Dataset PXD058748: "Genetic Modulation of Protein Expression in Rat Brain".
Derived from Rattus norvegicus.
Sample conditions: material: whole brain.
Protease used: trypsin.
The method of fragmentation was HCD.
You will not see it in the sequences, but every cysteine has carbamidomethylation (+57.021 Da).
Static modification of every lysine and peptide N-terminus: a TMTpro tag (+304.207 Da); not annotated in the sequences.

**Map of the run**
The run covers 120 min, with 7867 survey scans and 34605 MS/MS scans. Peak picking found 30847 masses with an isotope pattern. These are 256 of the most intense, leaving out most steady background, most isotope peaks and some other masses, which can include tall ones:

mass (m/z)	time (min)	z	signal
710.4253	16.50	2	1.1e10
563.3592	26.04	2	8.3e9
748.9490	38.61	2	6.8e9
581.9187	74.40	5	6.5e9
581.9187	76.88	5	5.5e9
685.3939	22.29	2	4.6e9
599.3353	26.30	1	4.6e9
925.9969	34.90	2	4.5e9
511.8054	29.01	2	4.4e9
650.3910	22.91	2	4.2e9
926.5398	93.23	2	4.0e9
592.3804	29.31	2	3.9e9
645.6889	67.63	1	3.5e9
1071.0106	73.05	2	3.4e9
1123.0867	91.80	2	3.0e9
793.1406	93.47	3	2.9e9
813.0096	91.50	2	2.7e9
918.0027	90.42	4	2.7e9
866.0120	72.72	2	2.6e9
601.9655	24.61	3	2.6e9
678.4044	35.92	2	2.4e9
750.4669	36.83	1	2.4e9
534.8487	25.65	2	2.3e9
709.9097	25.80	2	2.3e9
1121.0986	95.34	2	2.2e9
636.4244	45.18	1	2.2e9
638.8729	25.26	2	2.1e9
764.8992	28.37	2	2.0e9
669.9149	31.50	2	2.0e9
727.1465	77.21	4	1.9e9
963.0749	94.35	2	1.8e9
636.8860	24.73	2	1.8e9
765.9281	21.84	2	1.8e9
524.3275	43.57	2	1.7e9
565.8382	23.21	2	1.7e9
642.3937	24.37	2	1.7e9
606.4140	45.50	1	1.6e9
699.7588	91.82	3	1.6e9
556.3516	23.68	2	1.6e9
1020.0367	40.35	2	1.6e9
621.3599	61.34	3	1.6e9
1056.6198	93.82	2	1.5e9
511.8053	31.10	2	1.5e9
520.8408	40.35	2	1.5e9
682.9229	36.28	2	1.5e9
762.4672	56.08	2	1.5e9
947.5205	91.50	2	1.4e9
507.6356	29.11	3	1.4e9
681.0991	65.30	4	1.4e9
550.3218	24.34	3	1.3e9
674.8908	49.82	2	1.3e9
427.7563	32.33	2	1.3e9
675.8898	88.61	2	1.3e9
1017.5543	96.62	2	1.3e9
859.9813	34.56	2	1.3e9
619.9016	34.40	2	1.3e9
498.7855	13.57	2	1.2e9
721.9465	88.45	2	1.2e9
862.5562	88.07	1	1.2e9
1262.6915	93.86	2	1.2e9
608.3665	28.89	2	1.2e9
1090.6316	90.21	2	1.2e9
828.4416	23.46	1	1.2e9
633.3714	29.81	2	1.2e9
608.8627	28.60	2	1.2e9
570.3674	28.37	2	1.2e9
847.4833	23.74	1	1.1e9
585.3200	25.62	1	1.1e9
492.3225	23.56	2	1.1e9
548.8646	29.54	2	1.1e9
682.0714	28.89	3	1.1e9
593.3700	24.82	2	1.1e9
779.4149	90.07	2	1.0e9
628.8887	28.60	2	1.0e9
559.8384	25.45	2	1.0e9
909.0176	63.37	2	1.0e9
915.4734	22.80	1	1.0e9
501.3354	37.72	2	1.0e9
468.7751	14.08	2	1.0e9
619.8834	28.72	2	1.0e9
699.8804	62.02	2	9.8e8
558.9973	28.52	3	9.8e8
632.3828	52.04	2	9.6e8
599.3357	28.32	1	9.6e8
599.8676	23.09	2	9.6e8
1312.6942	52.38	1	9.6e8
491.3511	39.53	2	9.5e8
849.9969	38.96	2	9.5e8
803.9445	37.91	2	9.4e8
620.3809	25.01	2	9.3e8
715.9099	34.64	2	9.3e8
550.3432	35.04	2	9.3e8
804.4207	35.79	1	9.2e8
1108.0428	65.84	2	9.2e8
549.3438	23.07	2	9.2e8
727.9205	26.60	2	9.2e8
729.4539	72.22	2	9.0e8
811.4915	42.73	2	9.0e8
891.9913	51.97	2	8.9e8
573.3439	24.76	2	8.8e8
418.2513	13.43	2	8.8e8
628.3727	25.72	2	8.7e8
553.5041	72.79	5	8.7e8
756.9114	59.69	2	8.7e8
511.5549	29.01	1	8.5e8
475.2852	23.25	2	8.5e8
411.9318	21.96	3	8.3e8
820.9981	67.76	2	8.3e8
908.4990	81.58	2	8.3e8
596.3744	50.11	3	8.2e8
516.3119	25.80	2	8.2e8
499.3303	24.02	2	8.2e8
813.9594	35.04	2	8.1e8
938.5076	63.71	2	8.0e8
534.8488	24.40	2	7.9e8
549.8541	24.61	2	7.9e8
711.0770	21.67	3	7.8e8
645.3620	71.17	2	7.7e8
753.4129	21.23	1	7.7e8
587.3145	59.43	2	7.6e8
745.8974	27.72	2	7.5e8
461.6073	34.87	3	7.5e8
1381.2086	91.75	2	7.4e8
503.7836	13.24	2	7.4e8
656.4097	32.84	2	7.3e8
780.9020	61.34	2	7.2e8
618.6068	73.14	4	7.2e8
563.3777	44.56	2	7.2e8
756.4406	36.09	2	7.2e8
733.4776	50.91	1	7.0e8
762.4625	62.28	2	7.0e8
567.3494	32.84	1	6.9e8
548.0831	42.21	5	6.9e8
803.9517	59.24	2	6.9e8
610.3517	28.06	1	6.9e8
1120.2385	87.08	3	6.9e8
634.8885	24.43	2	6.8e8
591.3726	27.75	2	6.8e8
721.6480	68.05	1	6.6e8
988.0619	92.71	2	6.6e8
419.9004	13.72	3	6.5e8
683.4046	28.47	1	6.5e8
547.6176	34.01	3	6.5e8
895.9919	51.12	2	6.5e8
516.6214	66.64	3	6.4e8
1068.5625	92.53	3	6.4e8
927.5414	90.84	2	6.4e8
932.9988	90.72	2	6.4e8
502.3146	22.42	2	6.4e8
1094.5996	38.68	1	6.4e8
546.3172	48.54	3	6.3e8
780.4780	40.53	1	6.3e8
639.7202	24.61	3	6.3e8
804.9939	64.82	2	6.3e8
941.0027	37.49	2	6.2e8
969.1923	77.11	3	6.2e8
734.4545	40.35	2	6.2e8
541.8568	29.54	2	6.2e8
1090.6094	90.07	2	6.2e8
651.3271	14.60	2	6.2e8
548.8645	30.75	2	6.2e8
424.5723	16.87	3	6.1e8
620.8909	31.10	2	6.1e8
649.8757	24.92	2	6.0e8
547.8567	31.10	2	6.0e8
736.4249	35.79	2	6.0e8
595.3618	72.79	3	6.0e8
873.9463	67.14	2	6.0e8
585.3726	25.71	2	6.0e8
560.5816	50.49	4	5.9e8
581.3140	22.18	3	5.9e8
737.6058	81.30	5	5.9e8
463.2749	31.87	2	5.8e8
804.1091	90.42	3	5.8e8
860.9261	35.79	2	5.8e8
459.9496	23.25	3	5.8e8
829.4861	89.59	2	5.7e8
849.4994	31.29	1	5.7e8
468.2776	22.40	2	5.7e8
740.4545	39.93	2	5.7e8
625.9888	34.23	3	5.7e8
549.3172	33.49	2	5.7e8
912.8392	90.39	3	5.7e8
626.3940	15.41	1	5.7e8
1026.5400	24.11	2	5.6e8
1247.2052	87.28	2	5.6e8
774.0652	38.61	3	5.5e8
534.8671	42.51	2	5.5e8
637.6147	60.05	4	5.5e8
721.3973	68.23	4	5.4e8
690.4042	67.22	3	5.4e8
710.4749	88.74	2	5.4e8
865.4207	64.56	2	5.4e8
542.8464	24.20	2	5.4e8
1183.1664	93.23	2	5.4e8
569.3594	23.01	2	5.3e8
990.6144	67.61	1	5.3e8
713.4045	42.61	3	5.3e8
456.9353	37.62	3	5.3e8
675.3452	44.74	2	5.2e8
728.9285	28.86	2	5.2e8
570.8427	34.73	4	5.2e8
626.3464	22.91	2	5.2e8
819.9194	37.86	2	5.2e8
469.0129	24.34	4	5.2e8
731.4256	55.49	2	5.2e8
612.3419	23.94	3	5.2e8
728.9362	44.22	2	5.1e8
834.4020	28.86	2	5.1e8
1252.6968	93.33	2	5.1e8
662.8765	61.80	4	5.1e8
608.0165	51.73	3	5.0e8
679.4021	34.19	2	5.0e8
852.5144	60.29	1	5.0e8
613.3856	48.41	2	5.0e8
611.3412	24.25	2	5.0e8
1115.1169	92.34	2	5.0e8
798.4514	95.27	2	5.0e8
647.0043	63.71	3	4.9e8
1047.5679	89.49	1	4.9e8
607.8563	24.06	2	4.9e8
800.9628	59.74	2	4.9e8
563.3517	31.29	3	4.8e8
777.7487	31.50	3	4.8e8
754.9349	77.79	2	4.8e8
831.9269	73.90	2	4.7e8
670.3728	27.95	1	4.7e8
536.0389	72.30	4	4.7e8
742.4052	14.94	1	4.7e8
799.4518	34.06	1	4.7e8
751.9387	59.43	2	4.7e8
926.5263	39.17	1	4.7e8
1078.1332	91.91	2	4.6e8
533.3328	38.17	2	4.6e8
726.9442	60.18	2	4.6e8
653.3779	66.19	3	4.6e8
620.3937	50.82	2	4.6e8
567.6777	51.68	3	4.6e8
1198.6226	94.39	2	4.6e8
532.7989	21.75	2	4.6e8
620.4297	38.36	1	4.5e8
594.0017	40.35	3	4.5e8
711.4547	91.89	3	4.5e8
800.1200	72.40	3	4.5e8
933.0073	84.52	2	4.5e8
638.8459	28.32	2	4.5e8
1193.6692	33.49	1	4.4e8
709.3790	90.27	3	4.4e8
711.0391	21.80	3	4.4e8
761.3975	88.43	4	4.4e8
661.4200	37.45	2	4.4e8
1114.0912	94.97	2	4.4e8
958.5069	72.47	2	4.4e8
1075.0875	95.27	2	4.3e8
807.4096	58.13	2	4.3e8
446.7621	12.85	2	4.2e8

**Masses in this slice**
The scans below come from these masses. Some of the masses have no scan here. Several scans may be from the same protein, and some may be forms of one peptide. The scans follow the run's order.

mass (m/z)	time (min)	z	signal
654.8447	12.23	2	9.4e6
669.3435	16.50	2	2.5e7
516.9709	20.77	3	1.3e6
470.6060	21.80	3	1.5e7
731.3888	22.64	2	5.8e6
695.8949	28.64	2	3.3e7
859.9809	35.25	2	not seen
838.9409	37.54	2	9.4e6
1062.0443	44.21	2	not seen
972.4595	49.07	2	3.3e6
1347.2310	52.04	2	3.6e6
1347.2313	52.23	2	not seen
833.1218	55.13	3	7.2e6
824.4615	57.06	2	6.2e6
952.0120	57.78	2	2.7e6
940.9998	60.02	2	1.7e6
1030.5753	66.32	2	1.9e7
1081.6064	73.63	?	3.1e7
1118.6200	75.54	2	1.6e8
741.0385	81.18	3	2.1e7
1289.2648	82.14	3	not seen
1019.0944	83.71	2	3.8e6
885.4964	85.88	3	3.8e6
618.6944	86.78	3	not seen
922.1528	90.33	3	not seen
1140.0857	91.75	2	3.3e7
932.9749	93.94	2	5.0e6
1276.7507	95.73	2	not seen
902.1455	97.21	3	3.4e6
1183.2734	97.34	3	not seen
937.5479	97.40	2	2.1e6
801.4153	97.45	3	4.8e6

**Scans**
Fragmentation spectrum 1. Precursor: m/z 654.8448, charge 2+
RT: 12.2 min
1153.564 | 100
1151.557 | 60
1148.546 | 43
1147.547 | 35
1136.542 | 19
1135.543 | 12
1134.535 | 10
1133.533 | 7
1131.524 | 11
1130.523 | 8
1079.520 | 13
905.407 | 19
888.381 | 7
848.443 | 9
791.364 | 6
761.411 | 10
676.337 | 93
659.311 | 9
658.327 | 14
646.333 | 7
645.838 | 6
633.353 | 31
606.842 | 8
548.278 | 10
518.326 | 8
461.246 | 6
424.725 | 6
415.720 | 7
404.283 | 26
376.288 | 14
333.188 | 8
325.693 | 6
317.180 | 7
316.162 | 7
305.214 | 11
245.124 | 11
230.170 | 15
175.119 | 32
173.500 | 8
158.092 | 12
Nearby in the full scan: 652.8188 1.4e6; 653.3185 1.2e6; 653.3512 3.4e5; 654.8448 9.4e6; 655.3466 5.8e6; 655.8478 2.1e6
What each peak is:
175.119: y1 +R
333.188: y3 +AS
461.246: y4 +Q
548.278: y5 +S
676.337: y6 +Q
791.364: y7 +D
905.407: y8 +N
404.283: b1 +V
518.326: b2 +N
633.353: b3 +D
761.411: b4 +Q
848.443: b5 +S
158.092: y1-NH3
245.124: y2-NH3
316.162: y3-NH3
658.327: y6-H2O
659.311: y6-NH3
888.381: y8-NH3
376.288: a1
645.838: p-H2O++
646.333: p-NH3++
305.214: intact tag
Sequence: VNDQSQASR
Posterior probability: 0.99
Close rivals: nothing close
Protein: Alanine aminotransferase 1 (Gpt, P25409)

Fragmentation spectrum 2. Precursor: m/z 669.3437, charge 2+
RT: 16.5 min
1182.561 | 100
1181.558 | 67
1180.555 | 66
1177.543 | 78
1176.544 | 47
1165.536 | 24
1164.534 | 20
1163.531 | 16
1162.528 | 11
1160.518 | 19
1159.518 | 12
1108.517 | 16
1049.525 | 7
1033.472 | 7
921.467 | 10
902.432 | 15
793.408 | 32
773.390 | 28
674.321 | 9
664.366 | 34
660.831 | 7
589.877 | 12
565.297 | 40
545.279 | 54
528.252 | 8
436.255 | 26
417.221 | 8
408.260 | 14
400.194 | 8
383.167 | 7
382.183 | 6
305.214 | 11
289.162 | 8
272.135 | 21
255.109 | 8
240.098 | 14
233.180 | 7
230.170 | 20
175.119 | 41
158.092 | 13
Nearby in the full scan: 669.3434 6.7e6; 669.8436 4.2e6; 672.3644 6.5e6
What each peak is:
175.119: y1 +R
289.162: y2 +N
417.221: y3 +Q
545.279: y4 +Q
674.321: y5 +E
773.390: y6 +V
902.432: y7 +E
436.255: b1 +M
565.297: b2 +E
664.366: b3 +V
793.408: b4 +E
921.467: b5 +Q
1049.525: b6 +Q
158.092: y1-NH3
272.135: y2-NH3
400.194: y3-NH3
528.252: y4-NH3
408.260: a1
660.831: p-NH3++
305.214: intact tag
Sequence: MEVEQQNR
Posterior probability: 0.99
Close rivals: nothing close
Protein: Unconventional myosin-XVIIIa (Myo18a, D3ZFD0)

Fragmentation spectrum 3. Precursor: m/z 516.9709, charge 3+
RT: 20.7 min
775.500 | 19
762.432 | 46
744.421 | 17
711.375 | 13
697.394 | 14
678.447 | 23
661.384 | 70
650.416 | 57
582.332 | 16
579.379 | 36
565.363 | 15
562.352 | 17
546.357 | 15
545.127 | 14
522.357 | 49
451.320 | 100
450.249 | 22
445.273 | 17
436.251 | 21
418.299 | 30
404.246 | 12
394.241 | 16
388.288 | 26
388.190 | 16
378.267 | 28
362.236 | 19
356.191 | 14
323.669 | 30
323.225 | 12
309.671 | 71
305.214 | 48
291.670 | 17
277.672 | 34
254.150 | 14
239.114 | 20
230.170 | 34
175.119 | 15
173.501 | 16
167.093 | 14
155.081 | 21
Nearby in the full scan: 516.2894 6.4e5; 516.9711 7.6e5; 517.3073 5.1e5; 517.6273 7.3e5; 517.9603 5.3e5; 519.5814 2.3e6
What each peak is:
451.320: y1 +K
579.379: y2 +Q
650.416: y3 +A
394.241: y4++ +H
418.299: b1 +L
546.357: b2 +Q
661.384: b3 +D
762.432: b4 +T
450.249: b5++ +H
562.352: y2-NH3
436.251: y5-NH3++
744.421: b4-H2O
239.114: int(TH)
305.214: intact tag
Sequence: LQDTHAQK
Posterior probability: 0.99
Close rivals: nothing close
Protein: A-kinase anchoring protein 9 (Akap9, A0A0G2K548)

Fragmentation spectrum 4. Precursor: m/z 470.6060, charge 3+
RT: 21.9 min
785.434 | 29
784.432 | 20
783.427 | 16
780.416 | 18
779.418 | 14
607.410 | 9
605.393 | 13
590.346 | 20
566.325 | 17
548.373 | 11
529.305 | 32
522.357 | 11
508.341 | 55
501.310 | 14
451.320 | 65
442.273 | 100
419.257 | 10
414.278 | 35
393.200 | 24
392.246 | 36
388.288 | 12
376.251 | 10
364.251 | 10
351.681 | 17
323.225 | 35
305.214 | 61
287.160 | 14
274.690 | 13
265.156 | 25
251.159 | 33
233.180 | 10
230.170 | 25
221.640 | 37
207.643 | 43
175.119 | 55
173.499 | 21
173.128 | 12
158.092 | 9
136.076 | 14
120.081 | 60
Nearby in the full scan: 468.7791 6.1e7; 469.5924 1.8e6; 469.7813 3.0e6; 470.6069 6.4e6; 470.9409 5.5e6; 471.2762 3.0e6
What each peak is:
451.320: y1 +K
508.341: y2 +G
607.410: y3 +V
419.257: y5++ +ET
442.273: b1 +H
221.640: b1++
287.160: b2++ +M
351.681: b3++ +E
393.200: b4-H2O++
414.278: a1
305.214: intact tag
Sequence: HMETVGK
Posterior probability: 0.99
Close rivals: nothing close
Protein: A-kinase anchoring protein 9 (Akap9, A0A0G2K548)

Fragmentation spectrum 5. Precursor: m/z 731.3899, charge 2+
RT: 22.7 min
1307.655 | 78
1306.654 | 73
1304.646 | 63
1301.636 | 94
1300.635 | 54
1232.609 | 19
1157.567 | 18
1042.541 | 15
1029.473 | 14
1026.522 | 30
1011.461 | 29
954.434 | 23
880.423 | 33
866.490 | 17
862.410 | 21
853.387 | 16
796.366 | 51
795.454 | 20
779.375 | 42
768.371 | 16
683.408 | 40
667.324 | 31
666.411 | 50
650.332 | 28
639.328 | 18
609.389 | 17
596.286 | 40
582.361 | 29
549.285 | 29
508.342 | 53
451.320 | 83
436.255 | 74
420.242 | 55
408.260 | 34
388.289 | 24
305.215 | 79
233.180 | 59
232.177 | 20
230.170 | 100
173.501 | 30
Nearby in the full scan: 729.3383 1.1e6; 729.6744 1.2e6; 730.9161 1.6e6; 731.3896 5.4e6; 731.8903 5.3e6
What each peak is:
451.320: y1 +K
582.361: y2 +M
683.408: y3 +T
1042.541: y6 +ETE
420.242: b1 +D
549.285: b2 +E
650.332: b3 +T
779.375: b4 +E
880.423: b5 +T
1011.461: b6 +M
862.410: b5-H2O
305.215: intact tag
Sequence: DETETMK
Posterior probability: 0.99
Close rivals: nothing close
Protein: R3H domain containing 1 (R3hdm1, F1LNT3)

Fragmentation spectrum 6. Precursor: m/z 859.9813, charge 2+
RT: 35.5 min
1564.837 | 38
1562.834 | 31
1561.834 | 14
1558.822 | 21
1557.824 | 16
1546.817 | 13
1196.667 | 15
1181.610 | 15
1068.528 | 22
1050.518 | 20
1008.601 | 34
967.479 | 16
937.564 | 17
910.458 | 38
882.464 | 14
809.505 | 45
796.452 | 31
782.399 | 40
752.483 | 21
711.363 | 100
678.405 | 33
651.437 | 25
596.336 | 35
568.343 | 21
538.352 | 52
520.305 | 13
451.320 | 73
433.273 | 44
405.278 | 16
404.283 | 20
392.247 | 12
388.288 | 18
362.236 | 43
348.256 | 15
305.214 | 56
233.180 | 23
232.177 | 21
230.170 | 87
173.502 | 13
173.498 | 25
What each peak is:
451.320: y1 +K
538.352: y2 +S
651.437: y3 +L
752.483: y4 +T
809.505: y5 +G
937.564: y6 +Q
1008.601: y7 +A
362.236: b1 +G
433.273: b2 +A
596.336: b3 +Y
711.363: b4 +D
782.399: b5 +A
910.458: b6 +Q
967.479: b7 +G
1068.528: b8 +T
1181.610: b9 +L
1050.518: b8-H2O
405.278: a2
568.343: a3
882.464: a6
305.214: intact tag
Sequence: GAYDAQGTLSK
Posterior probability: 0.99
Close rivals: nothing close
Protein: Myelin basic protein (Mbp, P02688)

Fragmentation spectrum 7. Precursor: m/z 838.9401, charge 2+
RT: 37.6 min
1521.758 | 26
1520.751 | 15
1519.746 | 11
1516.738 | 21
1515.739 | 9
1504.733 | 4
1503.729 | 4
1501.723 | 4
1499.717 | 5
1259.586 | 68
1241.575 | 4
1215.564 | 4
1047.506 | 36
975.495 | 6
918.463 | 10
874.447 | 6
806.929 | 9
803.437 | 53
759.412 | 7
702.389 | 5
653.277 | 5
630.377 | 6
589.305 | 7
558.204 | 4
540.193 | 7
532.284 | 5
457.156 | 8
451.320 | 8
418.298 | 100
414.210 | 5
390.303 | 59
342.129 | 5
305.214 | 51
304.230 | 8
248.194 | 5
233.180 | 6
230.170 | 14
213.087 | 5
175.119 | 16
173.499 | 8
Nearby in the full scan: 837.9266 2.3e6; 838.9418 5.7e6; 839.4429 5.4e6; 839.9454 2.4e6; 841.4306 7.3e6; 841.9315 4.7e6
What each peak is:
175.119: y1 +R
532.284: y4 +TQQ
589.305: y5 +G
702.389: y6 +I
803.437: y7 +T
918.463: y8 +D
1047.506: y9 +E
1259.586: y11 +PD
418.298: b1 +I
630.377: b3 +PD
874.447: b5 +ED
975.495: b6 +T
414.210: y3-NH3
1241.575: y11-H2O
390.303: a1
213.087: int(PD)
342.129: int(PDE)
457.156: int(PDED)
558.204: int(PDEDT)
305.214: intact tag
Sequence: IPDEDTIGTQQR
Posterior probability: 0.99
Close rivals: nothing close
Protein: R3H domain containing 1 (R3hdm1, F1LNT3)

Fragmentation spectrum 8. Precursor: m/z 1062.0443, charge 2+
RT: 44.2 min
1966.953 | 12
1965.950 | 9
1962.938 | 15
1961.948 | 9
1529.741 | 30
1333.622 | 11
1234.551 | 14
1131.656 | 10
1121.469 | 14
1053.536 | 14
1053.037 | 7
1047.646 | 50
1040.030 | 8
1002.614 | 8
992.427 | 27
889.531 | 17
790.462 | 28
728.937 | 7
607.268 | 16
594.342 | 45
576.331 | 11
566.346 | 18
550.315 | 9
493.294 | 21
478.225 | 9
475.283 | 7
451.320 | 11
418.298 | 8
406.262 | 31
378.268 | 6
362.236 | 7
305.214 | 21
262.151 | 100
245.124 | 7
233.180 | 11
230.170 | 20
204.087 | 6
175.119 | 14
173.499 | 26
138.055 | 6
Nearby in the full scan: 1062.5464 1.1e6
What each peak is:
175.119: y1 +R
262.151: y2 +S
478.225: y4 +TD
607.268: y5 +E
992.427: y9
1121.469: y10 +E
1234.551: y11 +L
1333.622: y12 +V
1529.741: y14 +PV
406.262: b1 +T
493.294: b2 +S
594.342: b3 +T
790.462: b5 +PV
889.531: b6 +V
1002.614: b7 +L
1131.656: b8 +E
245.124: y2-NH3
475.283: b2-H2O
576.331: b3-H2O
378.268: a1
566.346: a3
1053.037: p-H2O++
1053.536: p-NH3++
305.214: intact tag
Sequence: TSTPVVLEGAQEETDSR
Posterior probability: 0.99
Close rivals: nothing close
Protein: Biorientation of chromosomes in cell division 1-like 1 (Bod1l1, M0RC54)

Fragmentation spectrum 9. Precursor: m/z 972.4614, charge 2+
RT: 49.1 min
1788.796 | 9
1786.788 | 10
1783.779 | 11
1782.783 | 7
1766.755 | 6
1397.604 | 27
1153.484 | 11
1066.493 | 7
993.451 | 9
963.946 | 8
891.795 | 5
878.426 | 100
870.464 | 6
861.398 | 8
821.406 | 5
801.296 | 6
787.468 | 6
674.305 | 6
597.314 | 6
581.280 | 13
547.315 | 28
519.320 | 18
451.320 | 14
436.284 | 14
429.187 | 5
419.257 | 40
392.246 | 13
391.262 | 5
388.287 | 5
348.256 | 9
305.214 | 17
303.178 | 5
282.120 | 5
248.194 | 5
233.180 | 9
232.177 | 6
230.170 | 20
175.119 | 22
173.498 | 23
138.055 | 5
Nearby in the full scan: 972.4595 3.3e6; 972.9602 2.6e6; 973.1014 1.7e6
What each peak is:
175.119: y1 +R
303.178: y2 +Q
597.314: y4 +FF
821.406: y6 +SH
878.426: y7 +G
993.451: y8 +D
1153.484: y9 +C
1397.604: y11 +PF
419.257: b1 +N
547.315: b2 +Q
1066.493: b6
674.305: b9++ +GSH
861.398: y7-NH3
391.262: a1
519.320: a2
963.946: p-NH3++
282.120: int(GSH)
429.187: int(GSHF)
305.214: intact tag
Sequence: NQPFCDGSHFFQR
Posterior probability: 0.99
Close rivals: nothing close
Protein: RCG33529, isoform CRA_c (rCG_33529, A6HIL3)

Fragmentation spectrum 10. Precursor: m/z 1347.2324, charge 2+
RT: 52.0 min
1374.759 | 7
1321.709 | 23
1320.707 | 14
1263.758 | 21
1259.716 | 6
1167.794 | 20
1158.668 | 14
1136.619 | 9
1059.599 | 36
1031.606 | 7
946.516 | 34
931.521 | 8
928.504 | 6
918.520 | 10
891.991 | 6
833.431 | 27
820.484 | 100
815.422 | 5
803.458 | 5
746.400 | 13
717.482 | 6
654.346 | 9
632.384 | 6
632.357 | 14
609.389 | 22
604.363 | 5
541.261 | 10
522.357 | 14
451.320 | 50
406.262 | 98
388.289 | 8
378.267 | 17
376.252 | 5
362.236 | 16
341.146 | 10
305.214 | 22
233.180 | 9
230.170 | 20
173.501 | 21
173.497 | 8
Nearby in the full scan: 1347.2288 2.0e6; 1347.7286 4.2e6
What each peak is:
451.320: y1 +K
522.357: y2 +A
609.389: y3 +S
820.484: y5 +PN
1136.619: y8 +STQ
1320.707: y10 +PS
406.262: b1 +T
632.357: b3 +PE
746.400: b4 +N
833.431: b5 +S
946.516: b6 +L
1059.599: b7 +I
1158.668: b8 +V
1259.716: b9 +T
803.458: y5-NH3
931.521: y6-NH3
815.422: b5-H2O
928.504: b6-H2O
378.267: a1
604.363: a3
918.520: a6
1031.606: a7
341.146: int(PEN)
541.261: int(PENSL)
654.346: int(PENSLI)
305.214: intact tag
Sequence: TPENSLIVTNPSSTQPNSAK
Posterior probability: 0.99
Close rivals: nothing close
Protein: Voltage-dependent P/Q-type calcium channel subunit alpha-1A (Cacna1a, P54282)

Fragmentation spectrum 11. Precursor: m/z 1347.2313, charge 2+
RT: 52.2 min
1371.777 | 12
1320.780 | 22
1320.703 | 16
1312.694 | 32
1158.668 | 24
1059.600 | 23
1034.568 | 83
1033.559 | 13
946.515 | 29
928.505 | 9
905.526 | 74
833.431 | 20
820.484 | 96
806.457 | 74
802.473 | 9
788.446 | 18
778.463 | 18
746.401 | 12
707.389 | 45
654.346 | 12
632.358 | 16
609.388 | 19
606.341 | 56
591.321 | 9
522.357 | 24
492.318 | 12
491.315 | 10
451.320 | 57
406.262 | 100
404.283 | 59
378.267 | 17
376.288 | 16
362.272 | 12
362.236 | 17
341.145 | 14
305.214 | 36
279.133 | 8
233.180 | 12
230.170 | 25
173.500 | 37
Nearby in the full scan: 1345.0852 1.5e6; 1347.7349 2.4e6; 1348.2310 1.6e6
The same precursor as scan 10 and at about the same time. Recurring here: that scan's b6, b7, b8, y1, y2, y3, y5 and y10.
What each peak is:
451.320: y1 +K
522.357: y2 +A
609.388: y3 +S
820.484: y5 +PN
1320.703: y10
406.262: b1 +T
632.358: b3 +PE
746.401: b4 +N
833.431: b5 +S
946.515: b6 +L
1059.600: b7 +I
1158.668: b8 +V
802.473: y5-H2O
928.505: b6-H2O
378.267: a1
341.145: int(PEN)
654.346: int(PENSLI)
305.214: intact tag
Sequence: TPENSLIVTNPSSTQPNSAK
Posterior probability: 0.99
Close rivals: nothing close
Protein: Voltage-dependent P/Q-type calcium channel subunit alpha-1A (Cacna1a, P54282)

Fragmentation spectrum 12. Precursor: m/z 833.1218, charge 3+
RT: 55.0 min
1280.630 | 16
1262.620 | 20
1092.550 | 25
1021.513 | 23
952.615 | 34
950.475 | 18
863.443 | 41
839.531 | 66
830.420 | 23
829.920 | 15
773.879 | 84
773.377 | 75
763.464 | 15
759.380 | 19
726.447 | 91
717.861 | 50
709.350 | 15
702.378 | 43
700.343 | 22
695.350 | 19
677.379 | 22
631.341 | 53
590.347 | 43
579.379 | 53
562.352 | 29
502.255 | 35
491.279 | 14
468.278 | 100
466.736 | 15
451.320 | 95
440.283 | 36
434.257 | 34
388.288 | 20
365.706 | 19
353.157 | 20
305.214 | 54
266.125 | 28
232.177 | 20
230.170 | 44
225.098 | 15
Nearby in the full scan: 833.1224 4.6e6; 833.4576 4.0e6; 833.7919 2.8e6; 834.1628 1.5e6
What each peak is:
451.320: y1 +K
579.379: y2 +Q
726.447: y3 +F
839.531: y4 +I
952.615: y5 +I
434.257: b1 +E
491.279: b2 +G
590.347: b3 +V
677.379: b4 +S
863.443: b6 +AD
950.475: b7 +S
1021.513: b8 +A
1092.550: b9 +A
1280.630: b11 +TS
709.350: b12++ +H
773.377: b13++ +Q
829.920: b14++ +I
1262.620: b11-H2O
700.343: b12-H2O++
562.352: a3
225.098: int(SH)
266.125: int(HQ)
353.157: int(SHQ)
305.214: intact tag
773.879: b13++ 13C
830.420: b14++ 13C
Sequence: EGVSADSAATSHQIIFQK
Posterior probability: 0.99
Close rivals: nothing close
Protein: Type II brain 4.1 minor isoform (Q9JMB2)

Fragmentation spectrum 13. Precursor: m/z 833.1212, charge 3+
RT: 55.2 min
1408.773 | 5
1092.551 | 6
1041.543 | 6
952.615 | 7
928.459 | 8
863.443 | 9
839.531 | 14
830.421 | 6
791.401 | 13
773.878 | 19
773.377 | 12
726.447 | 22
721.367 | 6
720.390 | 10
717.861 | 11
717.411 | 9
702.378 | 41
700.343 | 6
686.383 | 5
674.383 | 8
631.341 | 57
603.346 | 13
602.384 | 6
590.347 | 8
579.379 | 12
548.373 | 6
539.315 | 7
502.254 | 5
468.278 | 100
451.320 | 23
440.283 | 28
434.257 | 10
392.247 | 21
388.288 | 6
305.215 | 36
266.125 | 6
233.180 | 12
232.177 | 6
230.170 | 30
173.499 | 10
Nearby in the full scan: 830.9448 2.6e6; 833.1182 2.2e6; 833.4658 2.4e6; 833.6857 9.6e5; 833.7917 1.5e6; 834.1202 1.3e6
The same precursor as scan 12 and at about the same time. Recurring here: scan 12's b6, b9, b13++, y1, y2, y3, y4 and y5.
What each peak is:
451.320: y1 +K
579.379: y2 +Q
726.447: y3 +F
839.531: y4 +I
952.615: y5 +I
434.257: b1 +E
590.347: b3 +GV
863.443: b6 +SAD
1092.551: b9 +SAA
773.377: b13++
700.343: b12-H2O++
305.215: intact tag
773.878: b13++ 13C
Sequence: EGVSADSAATSHQIIFQK
Posterior probability: 0.99
Close rivals: nothing close
Protein: Type II brain 4.1 minor isoform (Q9JMB2)

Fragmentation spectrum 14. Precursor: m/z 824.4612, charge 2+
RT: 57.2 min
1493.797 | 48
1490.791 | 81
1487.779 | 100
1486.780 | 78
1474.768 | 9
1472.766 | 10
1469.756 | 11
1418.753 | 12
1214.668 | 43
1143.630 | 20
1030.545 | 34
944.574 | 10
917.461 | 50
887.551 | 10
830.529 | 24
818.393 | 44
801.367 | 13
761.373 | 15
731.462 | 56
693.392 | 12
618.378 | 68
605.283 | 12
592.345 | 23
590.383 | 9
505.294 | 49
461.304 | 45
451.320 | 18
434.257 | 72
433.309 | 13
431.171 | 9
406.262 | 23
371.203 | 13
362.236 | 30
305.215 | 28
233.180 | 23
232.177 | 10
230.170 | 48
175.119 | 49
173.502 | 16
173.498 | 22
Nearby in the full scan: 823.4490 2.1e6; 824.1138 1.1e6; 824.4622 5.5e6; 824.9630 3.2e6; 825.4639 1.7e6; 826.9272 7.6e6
What each peak is:
175.119: y1 +R
605.283: y5
761.373: y7 +GV
818.393: y8 +G
917.461: y9 +V
1030.545: y10 +I
1143.630: y11 +L
1214.668: y12 +A
434.257: b1 +E
505.294: b2 +A
618.378: b3 +L
731.462: b4 +I
830.529: b5 +V
887.551: b6 +G
944.574: b7 +G
371.203: y3-NH3
801.367: y8-NH3
406.262: a1
590.383: a3
431.171: int(VGCN)
305.215: intact tag
Sequence: EALIVGGVGCNVR
Posterior probability: 0.99
Close rivals: nothing close
Protein: tRNA N6-adenosine threonylcarbamoyltransferase (Osgep, Q9WVS2)

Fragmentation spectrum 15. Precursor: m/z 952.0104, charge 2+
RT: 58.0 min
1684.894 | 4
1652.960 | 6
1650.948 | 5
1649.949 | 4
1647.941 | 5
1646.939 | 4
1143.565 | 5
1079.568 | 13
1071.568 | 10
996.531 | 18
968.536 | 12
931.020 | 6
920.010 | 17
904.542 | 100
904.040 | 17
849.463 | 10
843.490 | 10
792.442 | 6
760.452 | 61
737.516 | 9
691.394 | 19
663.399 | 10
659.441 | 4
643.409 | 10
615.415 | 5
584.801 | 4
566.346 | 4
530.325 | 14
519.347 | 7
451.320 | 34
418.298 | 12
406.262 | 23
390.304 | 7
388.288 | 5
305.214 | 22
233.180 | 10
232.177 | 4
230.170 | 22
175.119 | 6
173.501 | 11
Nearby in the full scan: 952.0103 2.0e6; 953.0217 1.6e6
What each peak is:
451.320: y1 +K
566.346: y2 +D
663.399: y3 +P
760.452: y4 +P
406.262: b1 +T
519.347: b2 +L
691.394: b4 +GD
792.442: b5 +T
849.463: b6 +G
996.531: b7 +F
1143.565: b8 +M(ox)
843.490: y5-CH4SO
1079.568: b8-CH4SO
968.536: a7
920.010: p-CH4SO++
305.214: intact tag
Sequence: TLGDTGFM(ox)PPDK
Posterior probability: 0.99
Close rivals: nothing close
Protein: Serine/threonine-protein phosphatase PGAM5, mitochondrial (Pgam5, Q562B5)

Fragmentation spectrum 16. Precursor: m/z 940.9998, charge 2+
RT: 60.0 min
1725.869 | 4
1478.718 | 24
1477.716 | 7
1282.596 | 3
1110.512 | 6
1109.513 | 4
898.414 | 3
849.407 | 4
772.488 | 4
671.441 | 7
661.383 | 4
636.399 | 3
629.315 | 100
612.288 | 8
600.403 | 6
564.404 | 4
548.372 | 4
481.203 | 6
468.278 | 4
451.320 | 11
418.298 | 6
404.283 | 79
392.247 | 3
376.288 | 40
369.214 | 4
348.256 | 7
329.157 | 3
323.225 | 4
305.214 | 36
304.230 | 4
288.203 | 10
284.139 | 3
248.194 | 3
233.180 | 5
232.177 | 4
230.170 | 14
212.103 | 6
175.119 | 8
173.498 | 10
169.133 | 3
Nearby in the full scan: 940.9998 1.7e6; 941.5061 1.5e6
What each peak is:
175.119: y1 +R
629.315: y5
898.414: y8 +PGD
1109.513: y10 +PN
1477.716: y14
404.283: b1 +V
600.403: b3 +PV
671.441: b4 +A
772.488: b5 +T
329.157: y3-NH3
612.288: y5-NH3
376.288: a1
212.103: int(PN)
284.139: int(PW)
369.214: int(PVAT)
481.203: int(PNPGD)
305.214: intact tag
1110.512: y10 13C
Sequence: VPVATPNPGDPWNGR
Posterior probability: 0.99
Close rivals: nothing close
Protein: E3 ubiquitin-protein ligase CBL (Cbl, A0A8I6G3R2)

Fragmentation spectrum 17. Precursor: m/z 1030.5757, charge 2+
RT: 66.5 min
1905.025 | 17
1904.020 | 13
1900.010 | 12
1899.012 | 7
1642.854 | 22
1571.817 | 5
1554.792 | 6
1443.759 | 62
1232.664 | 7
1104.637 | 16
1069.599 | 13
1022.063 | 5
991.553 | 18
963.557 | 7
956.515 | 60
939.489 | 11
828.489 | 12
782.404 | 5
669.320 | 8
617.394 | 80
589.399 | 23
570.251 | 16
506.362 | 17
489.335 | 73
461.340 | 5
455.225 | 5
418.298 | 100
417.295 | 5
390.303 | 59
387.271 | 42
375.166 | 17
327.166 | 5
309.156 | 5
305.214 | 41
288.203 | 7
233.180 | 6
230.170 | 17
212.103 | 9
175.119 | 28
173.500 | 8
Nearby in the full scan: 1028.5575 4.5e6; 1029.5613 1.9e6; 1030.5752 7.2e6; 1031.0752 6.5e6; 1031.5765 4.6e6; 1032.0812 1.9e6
What each peak is:
175.119: y1 +R
288.203: y2 +L
387.271: y3 +V
956.515: y8
1069.599: y9 +I
1232.664: y10 +Y
1443.759: y12 +PN
1571.817: y13 +Q
1642.854: y14 +A
418.298: b1 +I
489.335: b2 +A
617.394: b3 +Q
828.489: b5 +PN
991.553: b6 +Y
1104.637: b7 +I
939.489: y8-NH3
1554.792: y13-NH3
390.303: a1
461.340: a2
589.399: a3
963.557: a6
1022.063: p-NH3++
212.103: int(PN)
309.156: int(PTQ-H2O)
327.166: int(PTQ)
375.166: int(PNY)
455.225: int(PTQQ)
570.251: int(PTQQD)
669.320: int(PTQQDV)
305.214: intact tag
Sequence: IAQPNYIPTQQDVLR
Posterior probability: 0.99
Close rivals: nothing close
Protein: Guanine nucleotide-binding protein G(i) subunit alpha-1 (Gnai1, P10824)

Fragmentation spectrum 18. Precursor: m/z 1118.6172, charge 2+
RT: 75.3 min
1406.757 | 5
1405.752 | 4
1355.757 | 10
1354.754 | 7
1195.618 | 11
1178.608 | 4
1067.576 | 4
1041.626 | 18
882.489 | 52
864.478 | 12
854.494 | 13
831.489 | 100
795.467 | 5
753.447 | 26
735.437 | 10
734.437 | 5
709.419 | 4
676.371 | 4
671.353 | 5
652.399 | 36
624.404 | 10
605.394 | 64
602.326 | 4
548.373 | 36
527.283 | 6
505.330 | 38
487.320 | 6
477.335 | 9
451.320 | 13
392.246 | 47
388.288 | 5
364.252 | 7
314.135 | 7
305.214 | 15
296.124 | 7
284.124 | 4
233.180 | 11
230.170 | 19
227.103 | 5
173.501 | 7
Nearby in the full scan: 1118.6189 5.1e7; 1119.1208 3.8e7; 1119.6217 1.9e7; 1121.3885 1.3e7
What each peak is:
451.320: y1 +K
548.373: y2 +P
605.394: y3 +G
734.437: y4 +E
831.489: y5 +P
1041.626: y7 +PL
1354.754: y10 +PSE
392.246: b1 +S
505.330: b2 +L
652.399: b3 +F
753.447: b4 +T
882.489: b5 +E
1195.618: b8 +PSE
1405.752: b10 +PL
487.320: b2-H2O
735.437: b4-H2O
864.478: b5-H2O
364.252: a1
477.335: a2
624.404: a3
854.494: a5
227.103: int(EP)
284.124: int(PEG)
296.124: int(EPS-H2O)
314.135: int(EPS)
305.214: intact tag
1355.757: y10 13C
1406.757: b10 13C
Sequence: SLFTEPSEPLPEGPK
Posterior probability: 0.99
Close rivals: nothing close
Protein: Probable proton-coupled zinc antiporter SLC30A3 (Slc30a3, Q6QIX3)

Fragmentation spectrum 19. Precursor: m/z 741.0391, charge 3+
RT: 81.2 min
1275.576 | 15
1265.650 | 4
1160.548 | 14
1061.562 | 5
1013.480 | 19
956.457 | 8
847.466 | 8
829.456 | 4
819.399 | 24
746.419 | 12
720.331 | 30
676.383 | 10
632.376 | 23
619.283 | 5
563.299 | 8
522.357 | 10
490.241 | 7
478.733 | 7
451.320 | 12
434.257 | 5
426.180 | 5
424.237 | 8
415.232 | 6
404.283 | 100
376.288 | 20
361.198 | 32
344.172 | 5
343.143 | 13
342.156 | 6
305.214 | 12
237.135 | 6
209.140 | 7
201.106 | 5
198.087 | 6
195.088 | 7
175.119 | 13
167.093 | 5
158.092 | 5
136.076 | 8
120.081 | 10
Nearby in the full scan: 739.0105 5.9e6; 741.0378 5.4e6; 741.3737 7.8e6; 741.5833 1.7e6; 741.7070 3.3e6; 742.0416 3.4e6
What each peak is:
175.119: y1 +R
361.198: y2 +W
490.241: y3 +E
619.283: y4 +E
720.331: y5 +T
819.399: y6 +V
956.457: y7 +H
478.733: y7++
1013.480: y8 +G
1160.548: y9 +F
1275.576: y10 +D
404.283: b1 +V
632.376: b3 +PM
746.419: b4 +N
847.466: b5 +T
1061.562: b7 +VD
1265.650: b9 +FG
158.092: y1-NH3
344.172: y2-NH3
829.456: b5-H2O
376.288: a1
167.093: int(GH-CO)
195.088: int(GH)
209.140: int(HV-CO)
237.135: int(HV)
342.156: int(FGH)
343.143: int(PMN)
120.081: imm(F)
305.214: intact tag
Sequence: VPMNTVDFGHVTEEWR
Posterior probability: 0.99
Close rivals: nothing close
Protein: Synaptotagmin-1 (Syt1, P21707)

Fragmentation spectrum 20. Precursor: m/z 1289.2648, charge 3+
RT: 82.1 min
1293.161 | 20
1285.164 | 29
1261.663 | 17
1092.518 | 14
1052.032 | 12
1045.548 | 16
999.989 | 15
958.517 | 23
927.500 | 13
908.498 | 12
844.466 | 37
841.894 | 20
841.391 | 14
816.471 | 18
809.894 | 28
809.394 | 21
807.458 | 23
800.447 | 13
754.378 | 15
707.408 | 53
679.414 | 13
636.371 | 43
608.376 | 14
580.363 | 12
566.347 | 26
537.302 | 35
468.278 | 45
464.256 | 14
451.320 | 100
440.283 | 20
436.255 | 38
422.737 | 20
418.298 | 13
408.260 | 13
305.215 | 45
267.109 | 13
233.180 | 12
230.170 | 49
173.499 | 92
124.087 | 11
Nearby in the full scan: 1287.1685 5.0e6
What each peak is:
451.320: y1 +K
566.347: y2 +D
800.447: y4 +SF
958.517: y6 +GT
1045.548: y7 +S
436.255: b1 +M
537.302: b2 +T
636.371: b3 +V
707.408: b4 +A
844.466: b5 +H
422.737: b5++
841.391: b11++
927.500: b6-CH4SO
408.260: a1
608.376: a3
679.414: a4
816.471: a5
267.109: int(HE)
305.215: intact tag
841.894: b11++ 13C
Sequence: MTVAHM(ox)WFDNQIHEADTTEDQSGTSFDK
Posterior probability: 0.90
Close rivals: nothing close
Protein: Sodium/potassium-transporting ATPase subunit alpha-3 (Atp1a3, P06687)

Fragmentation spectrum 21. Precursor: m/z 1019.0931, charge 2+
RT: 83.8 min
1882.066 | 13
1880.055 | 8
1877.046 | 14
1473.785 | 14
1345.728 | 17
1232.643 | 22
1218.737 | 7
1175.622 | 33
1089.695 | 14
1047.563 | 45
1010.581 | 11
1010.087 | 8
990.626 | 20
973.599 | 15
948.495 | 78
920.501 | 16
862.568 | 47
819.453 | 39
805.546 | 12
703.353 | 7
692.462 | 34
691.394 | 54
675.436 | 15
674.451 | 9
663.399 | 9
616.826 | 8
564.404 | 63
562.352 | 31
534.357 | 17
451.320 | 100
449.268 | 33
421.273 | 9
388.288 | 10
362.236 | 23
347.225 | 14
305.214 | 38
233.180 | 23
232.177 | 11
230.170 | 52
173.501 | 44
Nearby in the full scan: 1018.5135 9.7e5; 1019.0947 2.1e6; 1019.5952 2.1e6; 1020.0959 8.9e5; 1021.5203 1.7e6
What each peak is:
451.320: y1 +K
564.404: y2 +L
692.462: y3 +Q
805.546: y4 +L
862.568: y5 +G
990.626: y6 +Q
1089.695: y7 +V
1218.737: y8 +E
362.236: b1 +G
449.268: b2 +S
562.352: b3 +L
691.394: b4 +E
819.453: b5 +Q
948.495: b6 +E
1047.563: b7 +V
1175.622: b8 +Q
1232.643: b9 +G
1345.728: b10 +L
1473.785: b11 +Q
674.451: y3-H2O
675.436: y3-NH3
973.599: y6-NH3
421.273: a2
534.357: a3
663.399: a4
920.501: a6
1010.087: p-H2O++
1010.581: p-NH3++
305.214: intact tag
Sequence: GSLEQEVQGLQLK
Posterior probability: 0.99
Close rivals: nothing close
Protein: A-kinase anchoring protein 9 (Akap9, A0A0G2K548)

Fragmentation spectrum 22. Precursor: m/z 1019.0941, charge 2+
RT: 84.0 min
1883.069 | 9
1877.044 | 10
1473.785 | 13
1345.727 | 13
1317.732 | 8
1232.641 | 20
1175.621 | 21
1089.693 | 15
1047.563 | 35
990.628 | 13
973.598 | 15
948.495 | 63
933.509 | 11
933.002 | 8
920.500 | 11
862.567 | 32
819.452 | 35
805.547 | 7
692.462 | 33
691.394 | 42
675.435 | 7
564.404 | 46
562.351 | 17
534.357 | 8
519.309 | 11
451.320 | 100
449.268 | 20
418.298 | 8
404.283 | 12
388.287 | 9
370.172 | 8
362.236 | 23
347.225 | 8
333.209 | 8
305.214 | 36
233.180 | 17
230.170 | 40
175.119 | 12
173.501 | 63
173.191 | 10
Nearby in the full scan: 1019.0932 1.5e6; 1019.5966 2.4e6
Same precursor as scan 21 and at about the same time. Recurring here: scan 21's b11, y1, y2, y3, y4, y5, y6 and y7.
What each peak is:
451.320: y1 +K
564.404: y2 +L
692.462: y3 +Q
805.547: y4 +L
862.567: y5 +G
990.628: y6 +Q
1089.693: y7 +V
362.236: b1 +G
449.268: b2 +S
562.351: b3 +L
691.394: b4 +E
819.452: b5 +Q
948.495: b6 +E
1047.563: b7 +V
1175.621: b8 +Q
1232.641: b9 +G
1345.727: b10 +L
1473.785: b11 +Q
675.435: y3-NH3
973.598: y6-NH3
534.357: a3
920.500: a6
1317.732: a10
305.214: intact tag
Sequence: GSLEQEVQGLQLK
Posterior probability: 0.99
Close rivals: nothing close
Protein: A-kinase anchoring protein 9 (Akap9, A0A0G2K548)

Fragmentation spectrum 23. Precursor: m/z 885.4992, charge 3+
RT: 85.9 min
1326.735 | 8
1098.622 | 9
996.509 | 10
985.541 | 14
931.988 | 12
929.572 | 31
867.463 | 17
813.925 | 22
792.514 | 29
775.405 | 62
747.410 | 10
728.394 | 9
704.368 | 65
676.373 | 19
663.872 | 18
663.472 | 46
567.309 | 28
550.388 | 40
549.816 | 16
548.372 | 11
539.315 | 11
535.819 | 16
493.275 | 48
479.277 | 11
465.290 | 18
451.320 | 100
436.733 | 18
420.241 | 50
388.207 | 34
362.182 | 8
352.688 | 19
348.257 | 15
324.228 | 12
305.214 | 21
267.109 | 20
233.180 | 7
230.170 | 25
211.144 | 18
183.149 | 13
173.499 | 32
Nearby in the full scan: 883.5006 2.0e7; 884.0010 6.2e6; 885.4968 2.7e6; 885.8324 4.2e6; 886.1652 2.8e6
What each peak is:
451.320: y1 +K
550.388: y2 +V
663.472: y3 +L
792.514: y4 +E
929.572: y5 +H
465.290: y5++
420.241: b1 +D
567.309: b2 +F
704.368: b3 +H
352.688: b3++
775.405: b4 +A
388.207: b4++
436.733: b5++ +P
985.541: b6 +L
493.275: b6++
1098.622: b7 +I
549.816: b7++
1326.735: b9 +ID
663.872: b9++
728.394: b10++ +E
813.925: b12++ +NG
931.988: b14++ +VH
996.509: b15++ +E
539.315: a2
676.373: a3
747.410: a4
183.149: int(PL-CO)
211.144: int(PL)
267.109: int(HE)
324.228: int(PLI)
305.214: intact tag
Sequence: DFHAPLIIDENGVHELVK
Posterior probability: 0.99
Close rivals: nothing close
Protein: UDP-N-acetylglucosamine pyrophosphorylase 1 (Uap1, D3ZF39)

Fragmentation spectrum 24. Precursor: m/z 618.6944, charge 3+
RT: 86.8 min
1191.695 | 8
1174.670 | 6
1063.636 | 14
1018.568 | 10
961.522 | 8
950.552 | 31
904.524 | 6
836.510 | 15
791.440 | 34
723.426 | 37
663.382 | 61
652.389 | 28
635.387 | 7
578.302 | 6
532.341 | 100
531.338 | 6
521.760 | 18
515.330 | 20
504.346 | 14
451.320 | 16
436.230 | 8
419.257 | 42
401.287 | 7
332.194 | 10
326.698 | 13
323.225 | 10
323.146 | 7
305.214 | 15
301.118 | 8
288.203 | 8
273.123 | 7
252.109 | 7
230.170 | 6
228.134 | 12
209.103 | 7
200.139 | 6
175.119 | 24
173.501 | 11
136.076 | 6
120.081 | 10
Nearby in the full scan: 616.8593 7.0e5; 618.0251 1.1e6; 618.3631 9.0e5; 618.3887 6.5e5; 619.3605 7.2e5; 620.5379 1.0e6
What each peak is:
175.119: y1 +R
288.203: y2 +L
401.287: y3 +I
515.330: y4 +N
652.389: y5 +H
326.698: y5++
723.426: y6 +A
836.510: y7 +L
950.552: y8 +N
1063.636: y9 +L
1191.695: y10 +Q
419.257: b1 +N
532.341: b2 +L
663.382: b3 +M
791.440: b4 +Q
904.524: b5 +L
1018.568: b6 +N
1174.670: y10-NH3
504.346: a2
635.387: a3
200.139: int(LN-CO)
209.103: int(AH)
228.134: int(LN)
252.109: int(HN)
323.146: int(AHN)
436.230: int(NLAH)
305.214: intact tag
Sequence: NLMQLNLAHNILR
Posterior probability: 0.99
Close rivals: nothing close
Protein: Prolargin (Prelp, Q9EQP5)

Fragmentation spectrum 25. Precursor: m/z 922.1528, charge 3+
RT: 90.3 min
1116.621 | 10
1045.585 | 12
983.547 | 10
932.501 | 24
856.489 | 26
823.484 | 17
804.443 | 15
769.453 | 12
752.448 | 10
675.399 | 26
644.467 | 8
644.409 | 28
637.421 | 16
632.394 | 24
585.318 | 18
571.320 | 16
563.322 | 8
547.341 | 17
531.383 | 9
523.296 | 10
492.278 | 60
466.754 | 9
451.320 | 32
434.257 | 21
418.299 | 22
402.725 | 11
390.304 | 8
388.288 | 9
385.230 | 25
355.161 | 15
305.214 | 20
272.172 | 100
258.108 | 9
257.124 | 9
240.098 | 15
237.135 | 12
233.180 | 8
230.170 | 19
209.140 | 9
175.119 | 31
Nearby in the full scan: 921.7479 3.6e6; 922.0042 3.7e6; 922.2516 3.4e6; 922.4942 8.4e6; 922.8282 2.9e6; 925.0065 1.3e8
What each peak is:
451.320: y1 +K
637.421: y3 +SV
752.448: y4 +D
823.484: y5 +A
418.299: b1 +I
632.394: b3 +VD
769.453: b4 +H
385.230: b4++
983.547: b6 +VD
492.278: b6++
585.318: b7++ +W
390.304: a1
355.161: int(PEQ)
305.214: intact tag
Sequence: IVDHVDWMTSPEQVADSVK
Posterior probability: 0.99
Close rivals: nothing close
Protein: Sorting nexin 13 (Snx13, A0A8I6GI34)

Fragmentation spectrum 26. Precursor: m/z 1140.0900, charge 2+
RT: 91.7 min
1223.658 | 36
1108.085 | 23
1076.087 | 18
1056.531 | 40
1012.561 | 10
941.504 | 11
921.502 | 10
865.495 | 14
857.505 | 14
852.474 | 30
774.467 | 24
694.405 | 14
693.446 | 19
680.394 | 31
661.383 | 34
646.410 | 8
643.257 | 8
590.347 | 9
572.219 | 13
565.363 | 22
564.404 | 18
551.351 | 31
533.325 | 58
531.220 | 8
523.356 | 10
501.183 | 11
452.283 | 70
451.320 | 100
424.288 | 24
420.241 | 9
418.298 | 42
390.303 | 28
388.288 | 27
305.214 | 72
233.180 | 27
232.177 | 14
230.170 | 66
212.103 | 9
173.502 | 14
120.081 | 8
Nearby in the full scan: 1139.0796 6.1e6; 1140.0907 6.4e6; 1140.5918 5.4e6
What each peak is:
451.320: y1 +K
564.404: y2 +L
693.446: y3 +E
865.495: y5 +GD
1012.561: y6 +F
1223.658: y8 +PN
452.283: b1 +F
551.351: b2 +V
680.394: b3 +E
941.504: b5 +FN
1056.531: b6 +D
424.288: a1
523.356: a2
212.103: int(PN)
531.220: int(PNFGD)
120.081: imm(F)
305.214: intact tag
Sequence: FVEFNDPNFGDELK
Posterior probability: 0.99
Close rivals: nothing close
Protein: Transformation/transcription domain-associated protein (Trrap, A0ABK0M266)
Probably co-isolated: IDQLM(ox)IEM(ox)DGTENK (2+), giving b2 533.325, y2 565.363, b3 661.383, y3 694.405, b4 774.467, y5 852.474, b5 921.502

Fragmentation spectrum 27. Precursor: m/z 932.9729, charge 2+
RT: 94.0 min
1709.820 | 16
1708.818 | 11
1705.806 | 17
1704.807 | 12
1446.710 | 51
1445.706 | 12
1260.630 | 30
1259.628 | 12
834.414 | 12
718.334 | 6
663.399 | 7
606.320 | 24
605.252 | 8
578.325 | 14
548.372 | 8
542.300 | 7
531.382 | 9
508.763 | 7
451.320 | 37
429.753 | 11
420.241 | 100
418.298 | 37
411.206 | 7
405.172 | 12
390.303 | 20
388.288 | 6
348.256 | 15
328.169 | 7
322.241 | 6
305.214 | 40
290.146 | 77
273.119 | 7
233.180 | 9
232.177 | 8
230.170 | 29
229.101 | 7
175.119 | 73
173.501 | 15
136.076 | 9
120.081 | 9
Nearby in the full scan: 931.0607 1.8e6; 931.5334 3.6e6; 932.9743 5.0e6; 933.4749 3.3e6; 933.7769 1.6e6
What each peak is:
175.119: y1 +R
290.146: y2 +D
405.172: y3 +D
605.252: y5 +AE
718.334: y6 +I
1259.628: y11
1445.706: y12 +W
420.241: b1 +D
606.320: b2 +W
834.414: b4 +PM
273.119: y2-NH3
578.325: a2
229.101: int(PM)
328.169: int(PMV)
542.300: int(PMVTL)
305.214: intact tag
Sequence: DWPMVTLIAEDDR
Posterior probability: 0.99
Close rivals: nothing close
Protein: ubiquitinyl hydrolase 1 (Otulin, B0BMY6)

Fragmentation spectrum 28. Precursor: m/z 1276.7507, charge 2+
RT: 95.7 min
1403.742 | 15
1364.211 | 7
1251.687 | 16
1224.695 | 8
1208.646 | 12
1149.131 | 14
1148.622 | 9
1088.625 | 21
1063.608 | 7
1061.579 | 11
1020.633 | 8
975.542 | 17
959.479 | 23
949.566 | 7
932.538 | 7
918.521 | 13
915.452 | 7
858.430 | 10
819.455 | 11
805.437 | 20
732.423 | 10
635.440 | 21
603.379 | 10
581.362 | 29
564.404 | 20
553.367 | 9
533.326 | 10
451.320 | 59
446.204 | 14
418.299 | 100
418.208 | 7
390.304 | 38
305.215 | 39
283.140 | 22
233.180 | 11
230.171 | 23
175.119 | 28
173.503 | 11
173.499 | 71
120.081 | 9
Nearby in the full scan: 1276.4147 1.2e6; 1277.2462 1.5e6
What each peak is:
451.320: y1 +K
564.404: y2 +I
635.440: y3 +A
1020.633: y7
418.299: b1 +L
581.362: b2 +Y
949.566: b6
1063.608: b7 +N
390.304: a1
553.367: a2
305.215: intact tag
Sequence: LYPSLANIQEVSANIAIK
Posterior probability: 0.90
Close rivals: nothing close
Protein: Malic enzyme (Me2, A0A0G2K502)

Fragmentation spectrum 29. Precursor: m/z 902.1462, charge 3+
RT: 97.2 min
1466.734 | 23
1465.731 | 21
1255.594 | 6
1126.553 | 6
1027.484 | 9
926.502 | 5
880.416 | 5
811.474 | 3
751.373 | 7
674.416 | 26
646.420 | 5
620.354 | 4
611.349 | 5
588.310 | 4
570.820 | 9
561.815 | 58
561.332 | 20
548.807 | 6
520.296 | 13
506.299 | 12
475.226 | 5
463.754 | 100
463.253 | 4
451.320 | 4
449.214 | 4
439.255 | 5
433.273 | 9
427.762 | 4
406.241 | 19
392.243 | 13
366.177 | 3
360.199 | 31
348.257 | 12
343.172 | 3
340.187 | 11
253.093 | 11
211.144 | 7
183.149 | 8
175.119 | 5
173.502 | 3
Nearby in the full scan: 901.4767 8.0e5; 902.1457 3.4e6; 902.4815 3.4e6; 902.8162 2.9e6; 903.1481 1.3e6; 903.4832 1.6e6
What each peak is:
175.119: y1 +R
360.199: y3 +QG
475.226: y4 +D
588.310: y5 +I
751.373: y6 +Y
880.416: y7 +E
1027.484: y8 +F
1126.553: y9 +V
1255.594: y10 +E
1465.731: y12 +PL
433.273: b1 +Q
561.332: b2 +Q
674.416: b3 +L
811.474: b4 +H
406.241: b4++
926.502: b5 +D
463.754: b5++
520.296: b6++ +I
570.820: b7++ +T
620.354: b8++ +V
343.172: y3-NH3
561.815: b7-H2O++
611.349: b8-H2O++
646.420: a3
183.149: int(PL-CO)
211.144: int(PL)
253.093: int(HD)
340.187: int(PLE)
366.177: int(LHD)
439.255: int(VPLE)
1466.734: y12 13C
Sequence: QQLHDITVPLEVFEYIDQGR
Posterior probability: 0.99
Close rivals: nothing close
Protein: Mediator of RNA polymerase II transcription subunit 10 (Med10, D4A7K6)

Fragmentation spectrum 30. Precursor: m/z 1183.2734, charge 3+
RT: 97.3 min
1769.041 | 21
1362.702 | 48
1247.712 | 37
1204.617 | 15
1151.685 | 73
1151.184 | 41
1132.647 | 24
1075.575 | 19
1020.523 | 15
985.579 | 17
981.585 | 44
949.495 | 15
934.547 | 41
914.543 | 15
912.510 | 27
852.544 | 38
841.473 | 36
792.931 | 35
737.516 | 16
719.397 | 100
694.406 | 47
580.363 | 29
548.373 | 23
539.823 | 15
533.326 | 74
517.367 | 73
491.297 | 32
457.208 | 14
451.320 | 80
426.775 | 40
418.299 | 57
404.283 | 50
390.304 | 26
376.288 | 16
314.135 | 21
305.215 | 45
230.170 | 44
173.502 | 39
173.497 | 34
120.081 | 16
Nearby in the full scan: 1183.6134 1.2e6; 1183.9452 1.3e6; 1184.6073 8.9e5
What each peak is:
451.320: y1 +K
580.363: y2 +E
694.406: y3 +N
841.473: y4 +F
912.510: y5 +A
1075.575: y6 +Y
1204.617: y7 +E
737.516: b1 +K
852.544: b2 +D
426.775: b2++
981.585: b3 +E
491.297: b3++
539.823: b4++ +P
719.397: b7++ +PFD
792.931: b8++ +F
949.495: b11++ +PDT
314.135: int(PDT)
457.208: int(PPFD)
120.081: imm(F)
305.215: intact tag
Sequence: KDEPPFDFPDTLEGFEYAFNEK
Posterior probability: 0.99
Close rivals: nothing close
Protein: ARB2 cotranscriptional regulator A (Arb2a, A0A1W2Q630)

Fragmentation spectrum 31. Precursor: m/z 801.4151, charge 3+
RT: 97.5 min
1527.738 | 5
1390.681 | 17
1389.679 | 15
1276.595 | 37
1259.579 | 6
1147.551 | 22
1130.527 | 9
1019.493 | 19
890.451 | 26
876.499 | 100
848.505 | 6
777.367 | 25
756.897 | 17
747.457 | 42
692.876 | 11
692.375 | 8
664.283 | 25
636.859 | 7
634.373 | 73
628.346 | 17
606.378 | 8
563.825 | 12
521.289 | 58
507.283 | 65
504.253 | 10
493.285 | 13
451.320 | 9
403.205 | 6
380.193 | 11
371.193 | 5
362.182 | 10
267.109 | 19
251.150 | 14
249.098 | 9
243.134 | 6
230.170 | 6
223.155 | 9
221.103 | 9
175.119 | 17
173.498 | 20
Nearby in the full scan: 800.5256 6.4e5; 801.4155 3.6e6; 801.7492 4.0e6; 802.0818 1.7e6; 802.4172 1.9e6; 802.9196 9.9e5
What each peak is:
175.119: y1 +R
403.205: y3 +NN
504.253: y4 +T
664.283: y5 +C
777.367: y6 +L
890.451: y7 +L
1019.493: y8 +E
1147.551: y9 +Q
1276.595: y10 +E
1389.679: y11 +L
521.289: b2 +TD
634.373: b3 +I
747.457: b4 +I
876.499: b5 +E
507.283: b6++ +H
563.825: b7++ +L
628.346: b8++ +E
692.375: b9++ +Q
756.897: b10++ +E
1130.527: y9-NH3
1259.579: y10-NH3
606.378: a3
848.505: a5
223.155: int(HL-CO)
243.134: int(IE)
249.098: int(EH-H2O)
251.150: int(HL)
267.109: int(EH)
362.182: int(IEH-H2O)
371.193: int(LEQ)
380.193: int(IEH)
692.876: b9++ 13C
1390.681: y11 13C
Sequence: TDIIEHLEQELLCTNNR
Posterior probability: 0.99
Close rivals: nothing close
Protein: A-kinase anchoring protein 9 (Akap9, A0A0G2K548)

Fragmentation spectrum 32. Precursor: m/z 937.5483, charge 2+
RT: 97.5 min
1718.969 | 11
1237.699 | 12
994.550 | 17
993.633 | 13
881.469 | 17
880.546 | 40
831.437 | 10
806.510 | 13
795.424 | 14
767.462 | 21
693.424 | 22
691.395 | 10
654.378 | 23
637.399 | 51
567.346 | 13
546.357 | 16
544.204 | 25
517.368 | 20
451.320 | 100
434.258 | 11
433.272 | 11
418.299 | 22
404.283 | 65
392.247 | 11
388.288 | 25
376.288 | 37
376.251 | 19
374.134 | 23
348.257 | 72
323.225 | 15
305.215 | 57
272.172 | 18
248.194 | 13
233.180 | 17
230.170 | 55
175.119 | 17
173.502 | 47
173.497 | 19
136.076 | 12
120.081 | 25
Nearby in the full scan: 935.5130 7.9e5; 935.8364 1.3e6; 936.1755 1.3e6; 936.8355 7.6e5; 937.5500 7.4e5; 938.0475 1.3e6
What each peak is:
451.320: y1 +K
637.399: y2 +W
881.469: y4 +ED
994.550: y5 +L
404.283: b1 +V
567.346: b2 +Y
654.378: b3 +S
767.462: b4 +L
880.546: b5 +L
993.633: b6 +L
1237.699: b8 +ED
376.288: a1
136.076: imm(Y)
305.215: intact tag
Sequence: VYSLLLEDWK
Posterior probability: 0.99
Close rivals: nothing close
Protein: Constitutive coactivator of peroxisome proliferator-activated receptor gamma (Fam120b, A0A0G2K8J8)

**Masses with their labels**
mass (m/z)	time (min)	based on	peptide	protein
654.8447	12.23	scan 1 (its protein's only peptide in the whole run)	VNDQSQASR	Gpt (rests on one peptide)
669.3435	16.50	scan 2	MEVEQQNR	Myo18a
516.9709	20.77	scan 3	LQDTHAQK	Akap9
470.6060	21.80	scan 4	HMETVGK	Akap9
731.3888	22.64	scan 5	DETETMK	R3hdm1
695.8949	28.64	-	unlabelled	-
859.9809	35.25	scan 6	GAYDAQGTLSK	Mbp
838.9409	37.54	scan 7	IPDEDTIGTQQR	R3hdm1
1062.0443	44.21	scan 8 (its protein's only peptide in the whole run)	TSTPVVLEGAQEETDSR	Bod1l1 (rests on one peptide)
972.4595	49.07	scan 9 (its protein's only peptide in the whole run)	NQPFCDGSHFFQR	RCG33529, isoform CRA_c (A6HIL3) (rests on one peptide)
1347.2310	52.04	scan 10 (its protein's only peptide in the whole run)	TPENSLIVTNPSSTQPNSAK	Cacna1a (rests on one peptide)
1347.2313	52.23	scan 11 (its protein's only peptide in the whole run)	TPENSLIVTNPSSTQPNSAK	Cacna1a (rests on one peptide)
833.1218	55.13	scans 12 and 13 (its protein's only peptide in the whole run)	EGVSADSAATSHQIIFQK	Type II brain 4.1 minor isoform (Q9JMB2) (rests on one peptide)
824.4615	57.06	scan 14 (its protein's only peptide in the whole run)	EALIVGGVGCNVR	Osgep (rests on one peptide)
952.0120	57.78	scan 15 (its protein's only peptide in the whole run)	TLGDTGFM(ox)PPDK	Pgam5 (rests on one peptide)
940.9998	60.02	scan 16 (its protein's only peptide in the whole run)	VPVATPNPGDPWNGR	Cbl (rests on one peptide)
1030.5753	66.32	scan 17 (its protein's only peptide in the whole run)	IAQPNYIPTQQDVLR	Gnai1 (rests on one peptide)
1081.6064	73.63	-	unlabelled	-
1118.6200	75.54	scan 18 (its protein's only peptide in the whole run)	SLFTEPSEPLPEGPK	Slc30a3 (rests on one peptide)
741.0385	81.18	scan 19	VPMNTVDFGHVTEEWR	Syt1
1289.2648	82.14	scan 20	MTVAHM(ox)WFDNQIHEADTTEDQSGTSFDK	Atp1a3
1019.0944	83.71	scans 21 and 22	GSLEQEVQGLQLK	Akap9
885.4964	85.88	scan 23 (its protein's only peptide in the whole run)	DFHAPLIIDENGVHELVK	Uap1 (rests on one peptide)
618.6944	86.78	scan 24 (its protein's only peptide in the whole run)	NLMQLNLAHNILR	Prelp (rests on one peptide)
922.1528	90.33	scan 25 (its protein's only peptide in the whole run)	IVDHVDWMTSPEQVADSVK	Snx13 (rests on one peptide)
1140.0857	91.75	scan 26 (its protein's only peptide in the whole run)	FVEFNDPNFGDELK	Trrap (rests on one peptide)
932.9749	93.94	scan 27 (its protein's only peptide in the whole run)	DWPMVTLIAEDDR	Otulin (rests on one peptide)
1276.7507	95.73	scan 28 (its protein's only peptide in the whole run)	LYPSLANIQEVSANIAIK	Me2 (rests on one peptide)
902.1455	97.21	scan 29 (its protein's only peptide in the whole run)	QQLHDITVPLEVFEYIDQGR	Med10 (rests on one peptide)
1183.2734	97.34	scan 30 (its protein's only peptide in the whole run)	KDEPPFDFPDTLEGFEYAFNEK	Arb2a (rests on one peptide)
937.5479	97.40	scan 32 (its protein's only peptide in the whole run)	VYSLLLEDWK	Fam120b (rests on one peptide)
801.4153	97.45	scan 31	TDIIEHLEQELLCTNNR	Akap9

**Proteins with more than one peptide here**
- Scans 3, 4, 21, 22 and 31: 4 peptides of A-kinase anchoring protein 9 (Akap9, A0A0G2K548). These scans cover residues 482-489, 719-731, 1894-1910 and 2585-2591 of its 3847 residues.
- Scans 5 and 7: 2 peptides of R3H domain containing 1 (R3hdm1, F1LNT3). These scans cover residues 11-17 and 315-326 of its 1133 residues.